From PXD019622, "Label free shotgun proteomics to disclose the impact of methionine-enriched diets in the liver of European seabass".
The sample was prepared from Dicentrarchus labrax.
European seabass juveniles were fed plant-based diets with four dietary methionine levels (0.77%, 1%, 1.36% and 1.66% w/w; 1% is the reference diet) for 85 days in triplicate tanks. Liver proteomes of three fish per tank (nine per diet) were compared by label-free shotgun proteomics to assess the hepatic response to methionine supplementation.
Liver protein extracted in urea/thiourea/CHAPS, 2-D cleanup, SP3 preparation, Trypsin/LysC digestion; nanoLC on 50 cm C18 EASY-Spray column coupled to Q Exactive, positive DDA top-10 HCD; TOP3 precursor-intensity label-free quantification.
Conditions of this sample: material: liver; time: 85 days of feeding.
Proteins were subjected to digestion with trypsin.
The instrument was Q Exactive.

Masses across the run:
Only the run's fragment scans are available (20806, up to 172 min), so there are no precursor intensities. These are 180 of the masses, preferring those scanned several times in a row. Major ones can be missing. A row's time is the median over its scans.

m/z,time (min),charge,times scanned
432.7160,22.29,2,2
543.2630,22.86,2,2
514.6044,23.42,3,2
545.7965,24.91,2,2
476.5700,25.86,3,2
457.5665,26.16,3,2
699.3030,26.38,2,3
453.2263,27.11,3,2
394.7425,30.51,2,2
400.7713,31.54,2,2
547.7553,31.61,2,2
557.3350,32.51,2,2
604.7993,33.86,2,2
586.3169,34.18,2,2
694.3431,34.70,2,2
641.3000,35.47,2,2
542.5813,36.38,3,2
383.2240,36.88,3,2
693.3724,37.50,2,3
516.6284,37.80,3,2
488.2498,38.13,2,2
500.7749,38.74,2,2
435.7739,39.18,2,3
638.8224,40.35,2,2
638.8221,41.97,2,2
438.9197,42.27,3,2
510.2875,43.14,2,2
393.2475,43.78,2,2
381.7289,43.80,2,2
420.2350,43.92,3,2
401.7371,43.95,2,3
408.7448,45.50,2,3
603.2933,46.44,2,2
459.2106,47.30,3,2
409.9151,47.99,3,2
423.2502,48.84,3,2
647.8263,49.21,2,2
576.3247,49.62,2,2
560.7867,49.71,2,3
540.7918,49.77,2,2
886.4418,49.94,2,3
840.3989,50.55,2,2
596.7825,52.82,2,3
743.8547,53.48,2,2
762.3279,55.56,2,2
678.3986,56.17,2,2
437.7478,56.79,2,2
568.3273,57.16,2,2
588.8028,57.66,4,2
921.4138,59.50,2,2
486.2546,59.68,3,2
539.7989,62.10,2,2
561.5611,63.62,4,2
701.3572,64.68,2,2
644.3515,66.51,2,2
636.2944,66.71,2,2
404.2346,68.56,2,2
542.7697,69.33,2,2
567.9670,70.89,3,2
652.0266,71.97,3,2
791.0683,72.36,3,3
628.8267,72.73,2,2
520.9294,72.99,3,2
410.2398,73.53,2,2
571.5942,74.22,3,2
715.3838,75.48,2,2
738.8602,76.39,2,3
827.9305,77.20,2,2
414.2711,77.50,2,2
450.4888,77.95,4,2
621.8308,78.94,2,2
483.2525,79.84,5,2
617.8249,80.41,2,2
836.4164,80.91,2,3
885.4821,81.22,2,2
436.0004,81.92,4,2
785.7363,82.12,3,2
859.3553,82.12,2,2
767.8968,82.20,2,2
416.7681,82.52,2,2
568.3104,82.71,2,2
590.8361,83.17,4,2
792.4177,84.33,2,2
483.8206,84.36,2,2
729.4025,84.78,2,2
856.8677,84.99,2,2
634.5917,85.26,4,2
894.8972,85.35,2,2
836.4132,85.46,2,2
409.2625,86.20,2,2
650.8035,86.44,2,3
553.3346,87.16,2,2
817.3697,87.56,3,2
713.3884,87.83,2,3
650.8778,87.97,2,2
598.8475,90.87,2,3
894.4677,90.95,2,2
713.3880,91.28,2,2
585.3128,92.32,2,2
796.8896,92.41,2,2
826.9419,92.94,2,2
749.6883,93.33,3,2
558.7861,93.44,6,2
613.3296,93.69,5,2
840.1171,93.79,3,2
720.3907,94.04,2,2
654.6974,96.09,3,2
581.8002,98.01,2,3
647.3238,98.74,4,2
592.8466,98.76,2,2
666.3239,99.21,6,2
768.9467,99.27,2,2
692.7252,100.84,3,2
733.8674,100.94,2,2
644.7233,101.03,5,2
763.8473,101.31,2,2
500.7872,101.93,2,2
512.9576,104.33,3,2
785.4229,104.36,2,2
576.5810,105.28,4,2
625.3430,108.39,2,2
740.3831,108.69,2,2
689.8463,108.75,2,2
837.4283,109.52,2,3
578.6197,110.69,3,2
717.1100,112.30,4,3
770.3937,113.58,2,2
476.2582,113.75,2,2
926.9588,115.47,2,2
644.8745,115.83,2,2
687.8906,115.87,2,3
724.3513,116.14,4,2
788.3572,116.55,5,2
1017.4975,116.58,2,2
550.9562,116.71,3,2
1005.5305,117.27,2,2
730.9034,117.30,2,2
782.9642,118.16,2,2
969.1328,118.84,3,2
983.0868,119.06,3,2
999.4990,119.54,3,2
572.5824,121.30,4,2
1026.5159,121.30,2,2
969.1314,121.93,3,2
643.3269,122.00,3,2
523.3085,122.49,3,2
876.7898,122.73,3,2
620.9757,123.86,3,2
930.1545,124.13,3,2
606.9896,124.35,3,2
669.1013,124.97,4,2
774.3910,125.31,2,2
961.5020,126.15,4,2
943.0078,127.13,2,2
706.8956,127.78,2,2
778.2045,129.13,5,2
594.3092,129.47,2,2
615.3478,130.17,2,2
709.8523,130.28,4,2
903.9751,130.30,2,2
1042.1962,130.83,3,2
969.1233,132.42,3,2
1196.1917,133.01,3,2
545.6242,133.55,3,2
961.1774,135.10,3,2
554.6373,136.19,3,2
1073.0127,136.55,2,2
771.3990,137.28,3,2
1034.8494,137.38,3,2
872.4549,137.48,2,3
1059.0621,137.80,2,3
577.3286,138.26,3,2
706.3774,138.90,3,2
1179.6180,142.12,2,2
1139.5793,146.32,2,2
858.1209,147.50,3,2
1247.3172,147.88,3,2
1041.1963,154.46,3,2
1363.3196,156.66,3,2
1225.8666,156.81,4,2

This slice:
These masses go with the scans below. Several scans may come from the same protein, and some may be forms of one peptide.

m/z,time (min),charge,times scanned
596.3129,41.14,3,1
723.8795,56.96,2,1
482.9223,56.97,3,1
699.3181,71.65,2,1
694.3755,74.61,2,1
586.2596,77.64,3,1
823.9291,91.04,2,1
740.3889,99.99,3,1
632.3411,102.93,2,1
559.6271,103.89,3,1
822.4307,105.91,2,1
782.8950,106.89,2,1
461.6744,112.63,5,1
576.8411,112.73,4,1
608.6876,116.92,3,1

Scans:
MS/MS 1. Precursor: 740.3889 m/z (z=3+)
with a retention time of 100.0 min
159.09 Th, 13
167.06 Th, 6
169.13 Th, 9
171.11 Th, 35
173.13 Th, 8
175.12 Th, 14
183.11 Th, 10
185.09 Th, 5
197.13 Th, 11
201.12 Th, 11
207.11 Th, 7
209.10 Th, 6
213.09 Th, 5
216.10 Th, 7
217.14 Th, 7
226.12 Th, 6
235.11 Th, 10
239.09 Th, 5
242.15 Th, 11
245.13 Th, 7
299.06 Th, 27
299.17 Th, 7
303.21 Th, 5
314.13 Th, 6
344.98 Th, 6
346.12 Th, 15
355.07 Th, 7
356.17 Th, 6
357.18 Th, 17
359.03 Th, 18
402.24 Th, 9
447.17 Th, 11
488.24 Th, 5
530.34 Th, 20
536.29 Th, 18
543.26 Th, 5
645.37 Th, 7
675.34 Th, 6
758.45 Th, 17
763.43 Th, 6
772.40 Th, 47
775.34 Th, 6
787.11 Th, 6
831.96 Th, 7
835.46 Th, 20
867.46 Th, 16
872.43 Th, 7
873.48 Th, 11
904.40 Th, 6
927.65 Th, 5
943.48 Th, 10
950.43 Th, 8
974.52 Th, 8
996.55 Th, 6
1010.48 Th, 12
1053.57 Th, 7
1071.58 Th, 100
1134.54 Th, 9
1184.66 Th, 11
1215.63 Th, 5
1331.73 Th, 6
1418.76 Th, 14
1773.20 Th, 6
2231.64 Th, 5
Likeliest peptide: VAATC[+57.0215]NAISFIPTDLDQVRK (prob. 99%)
Protein: Eukaryotic translation initiation factor 3 subunit M (EIF3M, A0A8P4KPK7)
Peaks accounted for: 303.21 [y2 +RK] | 530.34 [y4 +QV] | 645.37 [y5 +D] | 758.45 [y6 +L] | 873.48 [y7 +D] | 974.52 [y8 +T] | 1071.58 [y9 +P] | 536.29 [y9^2+] | 1184.66 [y10 +I] | 1331.73 [y11 +F] | 1418.76 [y12 +S] | 171.11 [b2 +VA] | 242.15 [b3 +A] | 1053.57 [y9-H2O] | 299.17 [NAI internal] | 314.13 [PTD internal] | 346.12 [C[+57.0215]NA internal] | 357.18 [LDQ internal] | 447.17 [ATC[+57.0215]N internal]

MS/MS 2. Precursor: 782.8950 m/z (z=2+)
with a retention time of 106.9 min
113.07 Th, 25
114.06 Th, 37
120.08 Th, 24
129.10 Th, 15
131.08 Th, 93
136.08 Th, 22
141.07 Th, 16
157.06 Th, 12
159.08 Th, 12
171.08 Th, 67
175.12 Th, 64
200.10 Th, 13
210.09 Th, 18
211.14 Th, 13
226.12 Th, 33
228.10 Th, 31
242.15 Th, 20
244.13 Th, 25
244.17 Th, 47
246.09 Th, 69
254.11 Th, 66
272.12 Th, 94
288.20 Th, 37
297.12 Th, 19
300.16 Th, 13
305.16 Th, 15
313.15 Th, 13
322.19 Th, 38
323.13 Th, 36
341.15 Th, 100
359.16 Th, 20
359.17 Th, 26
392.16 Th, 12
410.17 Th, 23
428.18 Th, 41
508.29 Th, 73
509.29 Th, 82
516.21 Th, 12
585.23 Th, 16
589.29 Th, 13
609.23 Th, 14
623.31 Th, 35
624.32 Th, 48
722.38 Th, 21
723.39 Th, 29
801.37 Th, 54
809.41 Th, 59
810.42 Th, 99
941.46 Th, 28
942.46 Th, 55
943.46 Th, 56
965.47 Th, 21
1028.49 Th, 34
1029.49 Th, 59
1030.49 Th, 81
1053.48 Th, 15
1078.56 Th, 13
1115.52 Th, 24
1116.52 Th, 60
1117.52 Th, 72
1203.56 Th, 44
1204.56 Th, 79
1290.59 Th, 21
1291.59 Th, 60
Likeliest peptide: MNLQIAYNMEIPK (prob. 90%)
Protein: Vitellogenin domain-containing protein (apobb.1, A0A8C4GX89)
Peaks accounted for: 244.17 [y2 +PK] | 965.47 [y8] | 1078.56 [y9 +I] | 246.09 [b2 +MN] | 359.17 [b3 +L] | 129.10 [y1-H2O] | 136.08 [Y immonium]

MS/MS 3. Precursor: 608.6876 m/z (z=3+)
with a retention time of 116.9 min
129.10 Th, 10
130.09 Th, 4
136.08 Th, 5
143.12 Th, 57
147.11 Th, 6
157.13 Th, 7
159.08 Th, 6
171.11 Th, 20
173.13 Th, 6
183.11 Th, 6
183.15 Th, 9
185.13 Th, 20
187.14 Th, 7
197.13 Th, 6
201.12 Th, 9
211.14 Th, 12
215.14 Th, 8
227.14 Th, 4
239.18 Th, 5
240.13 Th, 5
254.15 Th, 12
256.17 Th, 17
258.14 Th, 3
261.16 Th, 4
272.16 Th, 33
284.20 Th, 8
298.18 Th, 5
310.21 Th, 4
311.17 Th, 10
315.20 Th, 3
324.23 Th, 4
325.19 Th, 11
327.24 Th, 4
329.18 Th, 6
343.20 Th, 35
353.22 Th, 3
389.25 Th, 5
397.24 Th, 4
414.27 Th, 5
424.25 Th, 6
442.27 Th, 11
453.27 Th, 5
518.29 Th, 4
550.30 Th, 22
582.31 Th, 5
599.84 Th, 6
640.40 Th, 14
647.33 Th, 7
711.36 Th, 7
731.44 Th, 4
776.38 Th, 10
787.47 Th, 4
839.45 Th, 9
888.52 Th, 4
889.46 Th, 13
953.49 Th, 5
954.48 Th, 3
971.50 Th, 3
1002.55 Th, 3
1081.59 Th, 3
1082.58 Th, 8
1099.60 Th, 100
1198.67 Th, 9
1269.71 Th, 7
Likeliest peptide: GIISALAVPLLEEEKNK (prob. 99%)
Protein: Vitellogenin domain-containing protein (apobb.1, A0A8C4GX89)
Peaks accounted for: 147.11 [y1 +K] | 261.16 [y2 +N] | 389.25 [y3 +K] | 518.29 [y4 +E] | 647.33 [y5 +E] | 776.38 [y6 +E] | 889.46 [y7 +L] | 1002.55 [y8 +L] | 1099.60 [y9 +P] | 550.30 [y9^2+] | 1198.67 [y10 +V] | 599.84 [y10^2+] | 1269.71 [y11 +A] | 171.11 [b2 +GI] | 284.20 [b3 +I] | 442.27 [b5 +SA] | 129.10 [y1-H2O] | 130.09 [y1-NH3] | 1081.59 [y9-H2O] | 1082.58 [y9-NH3] | 353.22 [b4-H2O] | 424.25 [b5-H2O] | 143.12 [a2] | 414.27 [a5] | 157.13 [AL-CO internal] | 159.08 [SA internal] | 173.13 [IS-CO internal] | 183.11 [IS-H2O internal] | 183.15 [PL-CO internal] | 185.13 [AL internal] | 197.13 [VP internal] | 201.12 [IS internal] | 211.14 [PL internal] | 240.13 [EK-H2O internal] | 254.15 [ISA-H2O internal] | 256.17 [ALA internal] | 258.14 [EK internal] | 272.16 [ISA internal] | 310.21 [VPL internal] | 324.23 [PLL internal] | 343.20 [SALA internal] | 453.27 [PLLE internal] | 582.31 [PLLEE internal] | 711.36 [PLLEEE internal]

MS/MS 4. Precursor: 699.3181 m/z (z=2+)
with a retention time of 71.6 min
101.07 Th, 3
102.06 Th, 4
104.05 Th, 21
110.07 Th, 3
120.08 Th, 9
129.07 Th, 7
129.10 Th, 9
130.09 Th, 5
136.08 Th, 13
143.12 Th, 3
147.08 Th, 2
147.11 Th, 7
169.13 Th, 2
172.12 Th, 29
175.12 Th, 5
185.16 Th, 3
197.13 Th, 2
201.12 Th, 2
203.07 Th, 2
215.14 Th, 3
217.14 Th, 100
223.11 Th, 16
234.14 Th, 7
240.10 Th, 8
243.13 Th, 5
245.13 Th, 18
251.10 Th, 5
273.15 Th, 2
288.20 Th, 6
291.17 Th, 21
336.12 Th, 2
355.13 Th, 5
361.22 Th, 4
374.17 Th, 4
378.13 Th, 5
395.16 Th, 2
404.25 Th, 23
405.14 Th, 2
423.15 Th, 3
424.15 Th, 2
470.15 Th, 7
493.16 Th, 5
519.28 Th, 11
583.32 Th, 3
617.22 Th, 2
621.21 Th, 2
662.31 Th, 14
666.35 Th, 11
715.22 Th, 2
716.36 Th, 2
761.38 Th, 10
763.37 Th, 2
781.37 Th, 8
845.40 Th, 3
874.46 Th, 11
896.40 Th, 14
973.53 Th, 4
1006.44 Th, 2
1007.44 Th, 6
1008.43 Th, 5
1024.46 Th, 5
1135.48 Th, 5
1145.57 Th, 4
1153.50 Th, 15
Likeliest peptide: MIEQDDFDIGSK (prob. 99%)
Protein: Bifunctional UDP-N-acetylglucosamine 2-epimerase/N-acetylmannosamine kinase (gne, A0A8C4E0Z5)
Peaks accounted for: 147.11 [y1 +K] | 234.14 [y2 +S] | 291.17 [y3 +G] | 404.25 [y4 +I] | 519.28 [y5 +D] | 666.35 [y6 +F] | 781.37 [y7 +D] | 896.40 [y8 +D] | 1024.46 [y9 +Q] | 1153.50 [y10 +E] | 245.13 [b2 +MI] | 374.17 [b3 +E] | 129.10 [y1-H2O] | 130.09 [y1-NH3] | 273.15 [y3-H2O] | 1006.44 [y9-H2O] | 1007.44 [y9-NH3] | 1135.48 [y10-H2O] | 217.14 [a2] | 215.14 [IE-CO internal] | 243.13 [IE internal] | 378.13 [DDF internal] | 493.16 [DDFD internal] | 101.07 [Q immonium] | 102.06 [E immonium] | 104.05 [M immonium] | 120.08 [F immonium]

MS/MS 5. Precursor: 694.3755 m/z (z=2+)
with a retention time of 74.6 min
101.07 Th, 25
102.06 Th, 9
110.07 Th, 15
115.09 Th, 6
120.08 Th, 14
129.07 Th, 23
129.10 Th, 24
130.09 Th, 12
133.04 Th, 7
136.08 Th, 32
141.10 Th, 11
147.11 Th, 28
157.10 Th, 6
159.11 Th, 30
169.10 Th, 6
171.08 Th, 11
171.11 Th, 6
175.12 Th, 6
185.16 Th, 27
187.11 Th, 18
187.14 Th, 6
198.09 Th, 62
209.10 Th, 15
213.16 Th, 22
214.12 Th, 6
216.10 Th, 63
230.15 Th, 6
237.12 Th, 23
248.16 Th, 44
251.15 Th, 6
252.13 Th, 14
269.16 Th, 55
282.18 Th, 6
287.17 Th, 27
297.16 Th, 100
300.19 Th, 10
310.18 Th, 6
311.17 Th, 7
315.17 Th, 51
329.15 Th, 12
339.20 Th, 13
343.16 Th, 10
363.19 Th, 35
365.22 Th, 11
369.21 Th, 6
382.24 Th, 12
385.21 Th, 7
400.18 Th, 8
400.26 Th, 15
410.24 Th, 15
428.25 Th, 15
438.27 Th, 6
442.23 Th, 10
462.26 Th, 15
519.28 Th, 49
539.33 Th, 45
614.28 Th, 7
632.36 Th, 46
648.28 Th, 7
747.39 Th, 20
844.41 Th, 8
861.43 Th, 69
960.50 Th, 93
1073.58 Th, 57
Likeliest peptide: GASVIVNDLGVDTK (prob. 99%)
Protein: Peroxisomal multifunctional enzyme type 2 (hsd17b4, A0A8C4I4R0)
Peaks accounted for: 147.11 [y1 +K] | 248.16 [y2 +T] | 363.19 [y3 +D] | 462.26 [y4 +V] | 519.28 [y5 +G] | 632.36 [y6 +L] | 747.39 [y7 +D] | 861.43 [y8 +N] | 960.50 [y9 +V] | 1073.58 [y10 +I] | 129.07 [b2 +GA] | 216.10 [b3 +S] | 315.17 [b4 +V] | 428.25 [b5 +I] | 129.10 [y1-H2O] | 130.09 [y1-NH3] | 230.15 [y2-H2O] | 844.41 [y8-NH3] | 198.09 [b3-H2O] | 297.16 [b4-H2O] | 410.24 [b5-H2O] | 101.07 [a2] | 287.17 [a4] | 400.26 [a5] | 157.10 [GV internal] | 159.11 [SV-CO internal] | 169.10 [SV-H2O internal] | 171.11 [LG internal] | 185.16 [VI-CO internal] | 187.11 [SV internal] | 213.16 [VI internal] | 214.12 [VN internal] | 282.18 [SVI-H2O internal] | 300.19 [SVI internal] | 329.15 [VND internal] | 343.16 [NDL internal] | 385.21 [DLGV internal] | 400.18 [NDLG internal] | 442.23 [IVND internal]

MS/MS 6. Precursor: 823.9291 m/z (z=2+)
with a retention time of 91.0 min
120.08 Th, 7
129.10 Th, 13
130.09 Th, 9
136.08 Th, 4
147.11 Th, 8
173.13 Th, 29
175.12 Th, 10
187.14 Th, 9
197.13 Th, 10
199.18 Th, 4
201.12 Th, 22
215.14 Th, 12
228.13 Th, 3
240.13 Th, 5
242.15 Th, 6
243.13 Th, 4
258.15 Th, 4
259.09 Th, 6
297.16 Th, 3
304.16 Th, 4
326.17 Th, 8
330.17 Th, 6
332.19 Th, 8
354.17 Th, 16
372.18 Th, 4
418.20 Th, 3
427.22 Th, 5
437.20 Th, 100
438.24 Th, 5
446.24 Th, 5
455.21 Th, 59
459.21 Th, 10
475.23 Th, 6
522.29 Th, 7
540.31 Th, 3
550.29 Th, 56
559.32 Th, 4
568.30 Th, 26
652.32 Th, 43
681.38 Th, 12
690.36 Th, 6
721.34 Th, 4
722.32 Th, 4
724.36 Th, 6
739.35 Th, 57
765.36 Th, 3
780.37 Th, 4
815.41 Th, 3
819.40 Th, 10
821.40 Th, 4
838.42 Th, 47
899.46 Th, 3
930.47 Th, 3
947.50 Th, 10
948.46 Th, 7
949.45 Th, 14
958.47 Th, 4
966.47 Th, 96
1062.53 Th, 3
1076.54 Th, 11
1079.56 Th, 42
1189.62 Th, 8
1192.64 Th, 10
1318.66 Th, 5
Likeliest peptide: [-17.0265]-QELTLIQVSPHNER (prob. 99%)
Protein: Vitellogenin domain-containing protein (apobb.1, A0A8C4GX89)
Peaks accounted for: 175.12 [y1 +R] | 304.16 [y2 +E] | 418.20 [y3 +N] | 652.32 [y5 +PH] | 739.35 [y6 +S] | 838.42 [y7 +V] | 966.47 [y8 +Q] | 1079.56 [y9 +I] | 1192.64 [y10 +L] | 354.17 [b3 +[-17.0265]-QEL] | 455.21 [b4 +T] | 568.30 [b5 +L] | 681.38 [b6 +I] | 721.34 [y6-H2O] | 722.32 [y6-NH3] | 821.40 [y7-NH3] | 948.46 [y8-H2O] | 949.45 [y8-NH3] | 475.23 [y8-NH3^2+] | 1062.53 [y9-NH3] | 437.20 [b4-H2O] | 550.29 [b5-H2O] | 326.17 [a3] | 427.22 [a4] | 540.31 [a5] | 815.41 [precursor-NH3^2+] | 187.14 [LT-CO internal] | 197.13 [LT-H2O internal] | 215.14 [LT internal] | 228.13 [QV internal] | 242.15 [IQ internal] | 243.13 [EL internal]

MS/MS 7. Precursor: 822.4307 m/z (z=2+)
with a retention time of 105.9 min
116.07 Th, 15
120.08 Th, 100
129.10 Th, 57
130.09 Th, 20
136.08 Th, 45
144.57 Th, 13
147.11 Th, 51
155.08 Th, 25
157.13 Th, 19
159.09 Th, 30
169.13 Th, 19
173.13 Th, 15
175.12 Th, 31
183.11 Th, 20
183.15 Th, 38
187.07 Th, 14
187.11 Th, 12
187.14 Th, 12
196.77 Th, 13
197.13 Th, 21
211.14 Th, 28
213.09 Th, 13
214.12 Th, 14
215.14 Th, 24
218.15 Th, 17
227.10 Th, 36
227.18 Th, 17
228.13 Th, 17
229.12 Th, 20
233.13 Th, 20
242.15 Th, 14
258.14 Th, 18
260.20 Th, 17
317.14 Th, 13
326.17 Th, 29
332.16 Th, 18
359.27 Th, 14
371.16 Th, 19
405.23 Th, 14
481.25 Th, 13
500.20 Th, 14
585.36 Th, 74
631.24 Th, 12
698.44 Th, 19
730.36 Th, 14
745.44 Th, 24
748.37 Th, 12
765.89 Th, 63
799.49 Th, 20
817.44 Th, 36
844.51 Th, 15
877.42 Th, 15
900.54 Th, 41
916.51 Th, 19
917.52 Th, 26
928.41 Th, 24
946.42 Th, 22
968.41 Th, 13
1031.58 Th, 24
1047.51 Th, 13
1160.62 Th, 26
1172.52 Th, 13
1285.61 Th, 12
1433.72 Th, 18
Likeliest peptide: LPGSEEMTTLPEVLK (prob. 99%)
Protein: Vitellogenin domain-containing protein (apobb.1, A0A8C4GX89)
Peaks accounted for: 147.11 [y1 +K] | 260.20 [y2 +L] | 359.27 [y3 +V] | 585.36 [y5 +PE] | 698.44 [y6 +L] | 799.49 [y7 +T] | 900.54 [y8 +T] | 1031.58 [y9 +M] | 1160.62 [y10 +E] | 1433.72 [y13 +GSE] | 765.89 [y14^2+ +P] | 211.14 [b2 +LP] | 946.42 [b9] | 1285.61 [b12 +LPE] | 129.10 [y1-H2O] | 130.09 [y1-NH3] | 928.41 [b9-H2O] | 183.15 [a2] | 326.17 [PEV internal] | 371.16 [PGSE internal] | 500.20 [PGSEE internal] | 631.24 [PGSEEM internal]

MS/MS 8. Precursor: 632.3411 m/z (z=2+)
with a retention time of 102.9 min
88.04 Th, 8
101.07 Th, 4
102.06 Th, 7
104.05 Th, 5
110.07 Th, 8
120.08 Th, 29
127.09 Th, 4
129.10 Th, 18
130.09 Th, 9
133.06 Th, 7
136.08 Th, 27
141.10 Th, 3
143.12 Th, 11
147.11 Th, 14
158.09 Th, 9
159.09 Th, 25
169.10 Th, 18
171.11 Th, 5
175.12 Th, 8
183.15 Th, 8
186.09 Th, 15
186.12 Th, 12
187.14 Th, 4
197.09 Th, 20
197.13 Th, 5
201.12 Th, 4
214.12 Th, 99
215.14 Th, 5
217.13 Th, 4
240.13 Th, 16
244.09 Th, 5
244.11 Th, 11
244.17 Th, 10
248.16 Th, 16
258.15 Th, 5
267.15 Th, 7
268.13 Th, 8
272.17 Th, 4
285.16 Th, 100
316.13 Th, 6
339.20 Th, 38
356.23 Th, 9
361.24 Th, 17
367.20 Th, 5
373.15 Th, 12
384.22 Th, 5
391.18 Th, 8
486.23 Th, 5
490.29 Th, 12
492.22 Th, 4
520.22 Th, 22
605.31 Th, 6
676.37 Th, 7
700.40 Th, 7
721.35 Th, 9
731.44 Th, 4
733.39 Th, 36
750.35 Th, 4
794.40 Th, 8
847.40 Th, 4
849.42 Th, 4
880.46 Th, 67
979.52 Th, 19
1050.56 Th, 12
Likeliest peptide: VNAVFGWEITK (prob. 99%)
Protein: Peroxisomal multifunctional enzyme type 2 (hsd17b4, A0A8C4I4R0)
Peaks accounted for: 147.11 [y1 +K] | 248.16 [y2 +T] | 361.24 [y3 +I] | 490.29 [y4 +E] | 676.37 [y5 +W] | 733.39 [y6 +G] | 367.20 [y6^2+] | 880.46 [y7 +F] | 979.52 [y8 +V] | 1050.56 [y9 +A] | 214.12 [b2 +VN] | 285.16 [b3 +A] | 384.22 [b4 +V] | 129.10 [y1-H2O] | 130.09 [y1-NH3] | 197.09 [b2-NH3] | 267.15 [b3-H2O] | 268.13 [b3-NH3] | 186.12 [a2] | 356.23 [a4] | 143.12 [AV-CO internal] | 158.09 [NA-CO internal] | 171.11 [AV internal] | 186.09 [NA internal] | 187.14 [IT-CO internal] | 197.13 [IT-H2O internal] | 215.14 [IT internal] | 244.11 [GW internal] | 316.13 [WE internal] | 373.15 [GWE internal] | 391.18 [FGW internal] | 486.23 [GWEI internal] | 520.22 [FGWE internal] | 102.06 [E immonium] | 120.08 [F immonium] | 159.09 [W immonium]

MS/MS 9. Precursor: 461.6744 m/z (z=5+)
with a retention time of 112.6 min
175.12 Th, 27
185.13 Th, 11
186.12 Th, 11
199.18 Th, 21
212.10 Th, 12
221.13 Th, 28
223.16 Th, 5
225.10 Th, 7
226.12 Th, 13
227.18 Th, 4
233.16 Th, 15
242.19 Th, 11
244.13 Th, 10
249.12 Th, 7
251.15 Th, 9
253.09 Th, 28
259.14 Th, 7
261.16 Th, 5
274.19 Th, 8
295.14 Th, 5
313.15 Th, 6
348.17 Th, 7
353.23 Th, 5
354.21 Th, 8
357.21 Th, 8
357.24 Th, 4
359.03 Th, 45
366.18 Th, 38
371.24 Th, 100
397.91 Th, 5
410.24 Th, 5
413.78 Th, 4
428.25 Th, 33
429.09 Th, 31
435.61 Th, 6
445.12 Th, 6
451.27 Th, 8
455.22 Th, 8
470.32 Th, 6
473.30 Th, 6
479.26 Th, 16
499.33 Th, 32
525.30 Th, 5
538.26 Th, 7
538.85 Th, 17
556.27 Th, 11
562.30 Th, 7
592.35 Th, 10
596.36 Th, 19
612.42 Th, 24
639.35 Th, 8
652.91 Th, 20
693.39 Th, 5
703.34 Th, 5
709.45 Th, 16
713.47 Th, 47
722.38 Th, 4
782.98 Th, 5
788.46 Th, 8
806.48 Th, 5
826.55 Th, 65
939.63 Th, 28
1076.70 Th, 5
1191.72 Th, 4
Likeliest peptide: ALKDPNTFLIDHLLTLKPVR (prob. 99%)
Protein: Eukaryotic translation initiation factor 3 subunit M (EIF3M, A0A8P4KPK7)
Peaks accounted for: 175.12 [y1 +R] | 274.19 [y2 +V] | 371.24 [y3 +P] | 186.12 [y3^2+] | 499.33 [y4 +K] | 612.42 [y5 +L] | 713.47 [y6 +T] | 357.24 [y6^2+] | 826.55 [y7 +L] | 413.78 [y7^2+] | 939.63 [y8 +L] | 470.32 [y8^2+] | 1076.70 [y9 +H] | 538.85 [y9^2+] | 1191.72 [y10 +D] | 596.36 [y10^2+] | 397.91 [y10^3+] | 652.91 [y11^2+ +I] | 435.61 [y11^3+] | 709.45 [y12^2+ +L] | 473.30 [y12^3+] | 782.98 [y13^2+ +F] | 185.13 [b2 +AL] | 428.25 [b4 +KD] | 525.30 [b5 +P] | 639.35 [b6 +N] | 353.23 [y3-H2O] | 354.21 [y3-NH3] | 410.24 [b4-H2O] | 722.38 [b7-H2O] | 199.18 [LI-CO internal] | 212.10 [PN internal] | 221.13 [TF-CO internal] | 223.16 [HL-CO internal] | 225.10 [DH-CO internal] | 227.18 [LI internal] | 233.16 [FL-CO internal] | 242.19 [LK internal] | 244.13 [KD internal] | 249.12 [TF internal] | 251.15 [HL internal] | 253.09 [DH internal] | 261.16 [FL internal] | 295.14 [PNT-H2O internal] | 313.15 [PNT internal] | 357.21 [LKD internal] | 366.18 [IDH internal] | 455.22 [KDPN internal] | 479.26 [LIDH internal]

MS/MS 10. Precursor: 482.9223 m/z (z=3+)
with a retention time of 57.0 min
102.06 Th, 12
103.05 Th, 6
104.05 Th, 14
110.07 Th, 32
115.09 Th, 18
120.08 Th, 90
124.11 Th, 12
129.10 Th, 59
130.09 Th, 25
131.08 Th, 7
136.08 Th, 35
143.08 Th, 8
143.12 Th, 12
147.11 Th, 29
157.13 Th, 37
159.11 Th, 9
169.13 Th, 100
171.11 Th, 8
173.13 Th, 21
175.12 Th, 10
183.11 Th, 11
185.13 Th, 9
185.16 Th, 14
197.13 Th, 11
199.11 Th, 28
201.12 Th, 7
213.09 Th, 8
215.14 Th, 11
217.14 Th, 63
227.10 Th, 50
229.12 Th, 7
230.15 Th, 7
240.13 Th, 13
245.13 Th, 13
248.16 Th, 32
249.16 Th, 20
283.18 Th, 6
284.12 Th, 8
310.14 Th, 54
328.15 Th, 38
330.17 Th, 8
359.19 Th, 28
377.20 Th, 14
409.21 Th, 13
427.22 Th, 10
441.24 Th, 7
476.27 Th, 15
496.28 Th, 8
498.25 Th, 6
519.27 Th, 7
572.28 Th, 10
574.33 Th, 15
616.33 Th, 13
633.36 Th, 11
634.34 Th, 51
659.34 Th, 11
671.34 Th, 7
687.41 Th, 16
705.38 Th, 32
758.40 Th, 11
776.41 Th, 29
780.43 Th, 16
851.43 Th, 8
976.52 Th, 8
Likeliest peptide: LMPETVAAGTVETK (prob. 99%)
Protein: Mitochondrial glutamate carrier 1 (slc25a22a, A0A8P4G680)
Peaks accounted for: 147.11 [y1 +K] | 248.16 [y2 +T] | 377.20 [y3 +E] | 476.27 [y4 +V] | 634.34 [y6 +GT] | 705.38 [y7 +A] | 776.41 [y8 +A] | 976.52 [y10 +TV] | 245.13 [b2 +LM] | 572.28 [b5 +PET] | 671.34 [b6 +V] | 129.10 [y1-H2O] | 130.09 [y1-NH3] | 230.15 [y2-H2O] | 359.19 [y3-H2O] | 616.33 [y6-H2O] | 758.40 [y8-H2O] | 217.14 [a2] | 310.14 [PET-H2O internal] | 328.15 [PET internal] | 330.17 [ETV internal] | 427.22 [PETV internal] | 498.25 [PETVA internal] | 102.06 [E immonium] | 104.05 [M immonium]

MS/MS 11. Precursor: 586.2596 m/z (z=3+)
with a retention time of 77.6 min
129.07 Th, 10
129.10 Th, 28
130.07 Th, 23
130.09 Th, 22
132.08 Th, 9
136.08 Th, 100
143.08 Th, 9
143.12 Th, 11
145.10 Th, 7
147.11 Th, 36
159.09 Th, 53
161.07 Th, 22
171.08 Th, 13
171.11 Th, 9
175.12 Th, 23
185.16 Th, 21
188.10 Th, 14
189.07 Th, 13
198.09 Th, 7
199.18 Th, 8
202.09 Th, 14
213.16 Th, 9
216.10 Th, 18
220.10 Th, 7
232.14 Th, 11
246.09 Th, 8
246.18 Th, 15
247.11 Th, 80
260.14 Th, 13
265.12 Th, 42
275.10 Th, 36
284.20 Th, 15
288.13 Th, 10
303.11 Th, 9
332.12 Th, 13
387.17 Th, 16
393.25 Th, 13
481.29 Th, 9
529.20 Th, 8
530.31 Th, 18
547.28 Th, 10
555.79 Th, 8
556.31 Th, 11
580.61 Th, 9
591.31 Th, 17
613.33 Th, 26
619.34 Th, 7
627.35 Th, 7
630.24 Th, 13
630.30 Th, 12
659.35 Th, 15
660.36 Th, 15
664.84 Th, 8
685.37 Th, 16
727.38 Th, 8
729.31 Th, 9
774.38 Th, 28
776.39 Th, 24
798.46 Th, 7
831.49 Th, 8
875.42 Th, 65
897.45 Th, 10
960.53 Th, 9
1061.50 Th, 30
Likeliest peptide: EYGMNTWTDEHFVK (prob. 99%)
Protein: Transferrin receptor protein 1 (A0A8C4GG21)
Peaks accounted for: 147.11 [y1 +K] | 246.18 [y2 +V] | 393.25 [y3 +F] | 530.31 [y4 +H] | 659.35 [y5 +E] | 774.38 [y6 +D] | 875.42 [y7 +T] | 1061.50 [y8 +W] | 129.10 [y1-H2O] | 130.09 [y1-NH3] | 275.10 [b2-H2O] | 332.12 [b3-H2O] | 265.12 [a2] | 161.07 [GM-CO internal] | 188.10 [NT-CO internal] | 189.07 [GM internal] | 198.09 [NT-H2O internal] | 216.10 [NT internal] | 246.09 [MN internal] | 260.14 [TW-CO internal] | 288.13 [TW internal] | 303.11 [GMN internal] | 529.20 [DEHF internal] | 136.08 [Y immonium] | 159.09 [W immonium]

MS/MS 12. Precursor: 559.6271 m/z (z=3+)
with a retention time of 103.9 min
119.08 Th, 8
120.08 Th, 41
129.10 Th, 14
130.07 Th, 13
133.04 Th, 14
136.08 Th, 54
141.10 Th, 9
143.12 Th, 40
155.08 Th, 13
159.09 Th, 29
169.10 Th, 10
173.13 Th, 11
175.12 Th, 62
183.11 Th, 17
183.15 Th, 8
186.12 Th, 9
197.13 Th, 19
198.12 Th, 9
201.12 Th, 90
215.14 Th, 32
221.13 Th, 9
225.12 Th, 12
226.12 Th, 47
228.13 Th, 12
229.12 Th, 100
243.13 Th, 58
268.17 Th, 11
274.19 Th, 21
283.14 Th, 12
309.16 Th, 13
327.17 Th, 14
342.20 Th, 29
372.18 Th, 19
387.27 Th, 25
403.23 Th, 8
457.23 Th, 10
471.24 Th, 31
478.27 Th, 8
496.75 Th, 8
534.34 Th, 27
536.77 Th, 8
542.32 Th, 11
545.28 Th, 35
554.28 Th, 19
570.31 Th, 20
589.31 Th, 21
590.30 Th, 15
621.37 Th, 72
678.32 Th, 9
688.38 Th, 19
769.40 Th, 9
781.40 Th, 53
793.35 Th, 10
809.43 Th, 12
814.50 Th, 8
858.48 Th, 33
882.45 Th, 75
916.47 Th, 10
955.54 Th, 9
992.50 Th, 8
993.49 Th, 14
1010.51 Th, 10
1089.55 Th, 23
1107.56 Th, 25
Likeliest peptide: VEIEVPQTC[+57.0215]SFIVR (prob. 99%)
Protein: Vitellogenin domain-containing protein (apobb.1, A0A8C4GX89)
Peaks accounted for: 175.12 [y1 +R] | 274.19 [y2 +V] | 387.27 [y3 +I] | 534.34 [y4 +F] | 621.37 [y5 +S] | 781.40 [y6 +C[+57.0215]] | 882.45 [y7 +T] | 1010.51 [y8 +Q] | 1107.56 [y9 +P] | 554.28 [y9^2+] | 229.12 [b2 +VE] | 342.20 [b3 +I] | 471.24 [b4 +E] | 570.31 [b5 +V] | 992.50 [y8-H2O] | 993.49 [y8-NH3] | 496.75 [y8-H2O^2+] | 1089.55 [y9-H2O] | 545.28 [y9-H2O^2+] | 201.12 [a2] | 542.32 [a5] | 197.13 [VP internal] | 198.12 [PQ-CO internal] | 215.14 [EI-CO internal] | 225.12 [EI-H2O internal] | 226.12 [PQ internal] | 243.13 [EI internal] | 309.16 [PQT-H2O internal] | 327.17 [PQT internal] | 372.18 [EIE internal] | 120.08 [F immonium] | 133.04 [C(cam) immonium]

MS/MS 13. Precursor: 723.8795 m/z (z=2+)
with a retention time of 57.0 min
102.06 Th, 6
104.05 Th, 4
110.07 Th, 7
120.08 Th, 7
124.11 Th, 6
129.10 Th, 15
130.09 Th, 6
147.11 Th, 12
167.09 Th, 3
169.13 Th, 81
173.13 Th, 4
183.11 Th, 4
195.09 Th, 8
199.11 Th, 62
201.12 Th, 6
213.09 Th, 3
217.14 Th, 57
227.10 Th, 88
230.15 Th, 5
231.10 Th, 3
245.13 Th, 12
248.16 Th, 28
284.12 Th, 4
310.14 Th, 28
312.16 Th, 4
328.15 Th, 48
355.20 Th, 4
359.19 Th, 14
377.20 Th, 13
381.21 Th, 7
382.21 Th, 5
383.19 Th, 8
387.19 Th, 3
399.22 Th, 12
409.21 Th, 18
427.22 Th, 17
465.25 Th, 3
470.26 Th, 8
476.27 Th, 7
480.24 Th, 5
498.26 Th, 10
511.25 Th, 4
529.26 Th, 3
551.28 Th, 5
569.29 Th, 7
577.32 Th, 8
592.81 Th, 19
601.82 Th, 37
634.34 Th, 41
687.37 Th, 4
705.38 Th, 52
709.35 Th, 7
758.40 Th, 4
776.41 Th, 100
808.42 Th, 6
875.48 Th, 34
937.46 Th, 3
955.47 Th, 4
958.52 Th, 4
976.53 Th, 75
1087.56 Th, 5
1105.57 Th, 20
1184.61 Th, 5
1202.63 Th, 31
Same neutral mass as scan 10, in a different charge state and at about the same time. Shared peaks include that scan's y1, y2, y3, y4, y6, y7, y8 and y10.
Likeliest peptide: LMPETVAAGTVETK (prob. 99%)
Protein: Mitochondrial glutamate carrier 1 (slc25a22a, A0A8P4G680)
Peaks accounted for: 147.11 [y1 +K] | 248.16 [y2 +T] | 377.20 [y3 +E] | 476.27 [y4 +V] | 577.32 [y5 +T] | 634.34 [y6 +G] | 705.38 [y7 +A] | 776.41 [y8 +A] | 875.48 [y9 +V] | 976.53 [y10 +T] | 1105.57 [y11 +E] | 1202.63 [y12 +P] | 601.82 [y12^2+] | 245.13 [b2 +LM] | 129.10 [y1-H2O] | 130.09 [y1-NH3] | 230.15 [y2-H2O] | 359.19 [y3-H2O] | 687.37 [y7-H2O] | 758.40 [y8-H2O] | 958.52 [y10-H2O] | 1087.56 [y11-H2O] | 1184.61 [y12-H2O] | 592.81 [y12-H2O^2+] | 217.14 [a2] | 173.13 [TV-CO internal] | 183.11 [TV-H2O internal] | 199.11 [PE-CO internal] | 201.12 [TV internal] | 213.09 [ET-H2O internal] | 227.10 [PE internal] | 231.10 [ET internal] | 310.14 [PET-H2O internal] | 328.15 [PET internal] | 387.19 [GTVE internal] | 427.22 [PETV internal] | 498.26 [PETVA internal] | 569.29 [PETVAA internal] | 102.06 [E immonium] | 104.05 [M immonium]

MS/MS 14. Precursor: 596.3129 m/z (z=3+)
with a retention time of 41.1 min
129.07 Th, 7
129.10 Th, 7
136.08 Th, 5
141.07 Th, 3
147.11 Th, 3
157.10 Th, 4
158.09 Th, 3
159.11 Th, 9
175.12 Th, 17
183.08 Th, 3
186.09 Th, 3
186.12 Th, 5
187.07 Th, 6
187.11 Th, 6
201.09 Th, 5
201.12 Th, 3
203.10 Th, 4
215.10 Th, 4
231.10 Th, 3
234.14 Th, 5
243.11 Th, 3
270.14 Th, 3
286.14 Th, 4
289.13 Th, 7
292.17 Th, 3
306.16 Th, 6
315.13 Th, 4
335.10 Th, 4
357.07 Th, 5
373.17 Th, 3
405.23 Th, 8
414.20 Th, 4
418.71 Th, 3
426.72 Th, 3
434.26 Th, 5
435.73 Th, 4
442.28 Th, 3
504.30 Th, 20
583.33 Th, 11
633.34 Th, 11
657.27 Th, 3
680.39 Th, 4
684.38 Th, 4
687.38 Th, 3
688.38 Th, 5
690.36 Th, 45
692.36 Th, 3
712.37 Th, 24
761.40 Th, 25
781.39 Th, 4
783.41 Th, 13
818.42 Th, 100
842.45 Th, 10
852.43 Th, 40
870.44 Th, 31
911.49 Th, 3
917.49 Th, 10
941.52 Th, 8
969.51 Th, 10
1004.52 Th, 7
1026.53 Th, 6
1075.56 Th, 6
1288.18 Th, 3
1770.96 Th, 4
Likeliest peptide: IRNQAEASVGAGEVVMR (prob. 99%)
Protein: Vitellogenin domain-containing protein (apobb.1, A0A8C4GX89)
Peaks accounted for: 175.12 [y1 +R] | 306.16 [y2 +M] | 405.23 [y3 +V] | 504.30 [y4 +V] | 633.34 [y5 +E] | 690.36 [y6 +G] | 761.40 [y7 +A] | 818.42 [y8 +G] | 917.49 [y9 +V] | 1004.52 [y10 +S] | 1075.56 [y11 +A] | 583.33 [b5] | 292.17 [b5^2+] | 712.37 [b6 +E] | 783.41 [b7 +A] | 870.44 [b8 +S] | 435.73 [b8^2+] | 969.51 [b9 +V] | 1026.53 [b10 +G] | 158.09 [y1-NH3] | 289.13 [y2-NH3] | 852.43 [b8-H2O] | 426.72 [b8-H2O^2+] | 684.38 [a6] | 842.45 [a8] | 941.52 [a9] | 129.07 [GA internal] | 129.10 [VG-CO internal] | 157.10 [VG internal] | 159.11 [SV-CO internal] | 183.08 [AE-H2O internal] | 186.09 [GAG internal] | 187.07 [GE internal] | 187.11 [SV internal] | 201.09 [AE internal] | 243.11 [NQ internal] | 286.14 [GEV internal] | 315.13 [GAGE internal]

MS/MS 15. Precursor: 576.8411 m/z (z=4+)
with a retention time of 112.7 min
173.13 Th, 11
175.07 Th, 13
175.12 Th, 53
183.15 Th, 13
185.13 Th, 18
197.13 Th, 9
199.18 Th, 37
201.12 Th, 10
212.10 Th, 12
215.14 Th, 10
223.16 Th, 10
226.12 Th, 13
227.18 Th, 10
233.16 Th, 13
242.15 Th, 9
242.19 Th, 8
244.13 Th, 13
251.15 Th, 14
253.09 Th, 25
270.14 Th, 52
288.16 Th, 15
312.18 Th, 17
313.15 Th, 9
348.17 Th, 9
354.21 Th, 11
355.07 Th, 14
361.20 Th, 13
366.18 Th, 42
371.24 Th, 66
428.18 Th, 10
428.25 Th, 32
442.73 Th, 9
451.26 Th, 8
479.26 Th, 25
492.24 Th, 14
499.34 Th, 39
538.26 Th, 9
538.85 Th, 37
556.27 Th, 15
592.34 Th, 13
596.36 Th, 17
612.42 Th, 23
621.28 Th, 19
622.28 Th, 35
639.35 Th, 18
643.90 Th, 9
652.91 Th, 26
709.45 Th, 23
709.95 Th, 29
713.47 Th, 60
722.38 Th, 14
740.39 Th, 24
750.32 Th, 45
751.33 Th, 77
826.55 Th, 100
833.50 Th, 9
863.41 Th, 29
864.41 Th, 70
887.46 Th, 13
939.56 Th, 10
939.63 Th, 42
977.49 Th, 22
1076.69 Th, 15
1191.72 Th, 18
Same neutral mass as scan 9, at another charge and at about the same time. The peaks in common include that scan's y7, y8, y9, y9^2+, y10, y10^2+, y11^2+ and y12^2+.
Likeliest peptide: ALKDPNTFLIDHLLTLKPVR (prob. 99%)
Protein: Eukaryotic translation initiation factor 3 subunit M (EIF3M, A0A8P4KPK7)
Peaks accounted for: 175.12 [y1 +R] | 371.24 [y3 +PV] | 499.34 [y4 +K] | 612.42 [y5 +L] | 713.47 [y6 +T] | 826.55 [y7 +L] | 939.63 [y8 +L] | 1076.69 [y9 +H] | 538.85 [y9^2+] | 1191.72 [y10 +D] | 596.36 [y10^2+] | 652.91 [y11^2+ +I] | 709.45 [y12^2+ +L] | 833.50 [y14^2+ +TF] | 185.13 [b2 +AL] | 428.25 [b4 +KD] | 639.35 [b6 +PN] | 740.39 [b7 +T] | 887.46 [b8 +F] | 354.21 [y3-NH3] | 643.90 [y11-H2O^2+] | 722.38 [b7-H2O] | 197.13 [PV internal] | 199.18 [LI-CO internal] | 212.10 [PN internal] | 215.14 [LT internal] | 223.16 [HL-CO internal] | 227.18 [LI internal] | 242.19 [LK internal] | 244.13 [KD internal] | 251.15 [HL internal] | 253.09 [DH internal] | 313.15 [PNT internal] | 366.18 [IDH internal] | 428.18 [DPNT internal] | 479.26 [LIDH internal] | 709.95 [y12^2+ isotope]
Probably mixed in: SSLLEEMWR (2+), giving 175.07 [b2] | 288.16 [b3] | 361.20 [y2] | 492.24 [y3] | 621.28 [y4] | 750.32 [y5] | 863.41 [y6]

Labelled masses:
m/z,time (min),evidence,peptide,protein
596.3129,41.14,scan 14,IRNQAEASVGAGEVVMR,apobb.1
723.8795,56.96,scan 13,LMPETVAAGTVETK,slc25a22a
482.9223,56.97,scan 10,LMPETVAAGTVETK,slc25a22a
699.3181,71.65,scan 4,MIEQDDFDIGSK,gne
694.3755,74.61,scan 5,GASVIVNDLGVDTK,hsd17b4
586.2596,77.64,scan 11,EYGMNTWTDEHFVK,Transferrin receptor protein 1 (A0A8C4GG21)
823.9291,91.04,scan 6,[-17.0265]-QELTLIQVSPHNER,apobb.1
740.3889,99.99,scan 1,VAATC[+57.0215]NAISFIPTDLDQVRK,EIF3M
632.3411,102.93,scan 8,VNAVFGWEITK,hsd17b4
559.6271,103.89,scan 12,VEIEVPQTC[+57.0215]SFIVR,apobb.1
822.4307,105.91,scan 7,LPGSEEMTTLPEVLK,apobb.1
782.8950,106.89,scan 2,MNLQIAYNMEIPK,apobb.1
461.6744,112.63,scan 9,ALKDPNTFLIDHLLTLKPVR,EIF3M
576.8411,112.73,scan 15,ALKDPNTFLIDHLLTLKPVR,EIF3M
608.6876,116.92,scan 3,GIISALAVPLLEEEKNK,apobb.1

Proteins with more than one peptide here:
- Scans 1, 9 and 15: 2 peptides of Eukaryotic translation initiation factor 3 subunit M (EIF3M, A0A8P4KPK7). These scans cover residues 150-169 and 231-250 of its 395 residues.
- Scans 2, 3, 6, 7, 12 and 14: 6 peptides of Vitellogenin domain-containing protein (apobb.1, A0A8C4GX89). These scans cover residues 68-81, 147-163, 269-282, 1534-1550, 3498-3510 and 3601-3615 of its 3807 residues.
- Scans 5 and 8: 2 peptides of Peroxisomal multifunctional enzyme type 2 (hsd17b4, A0A8C4I4R0). These scans cover residues 31-44 and 644-654 of its 734 residues.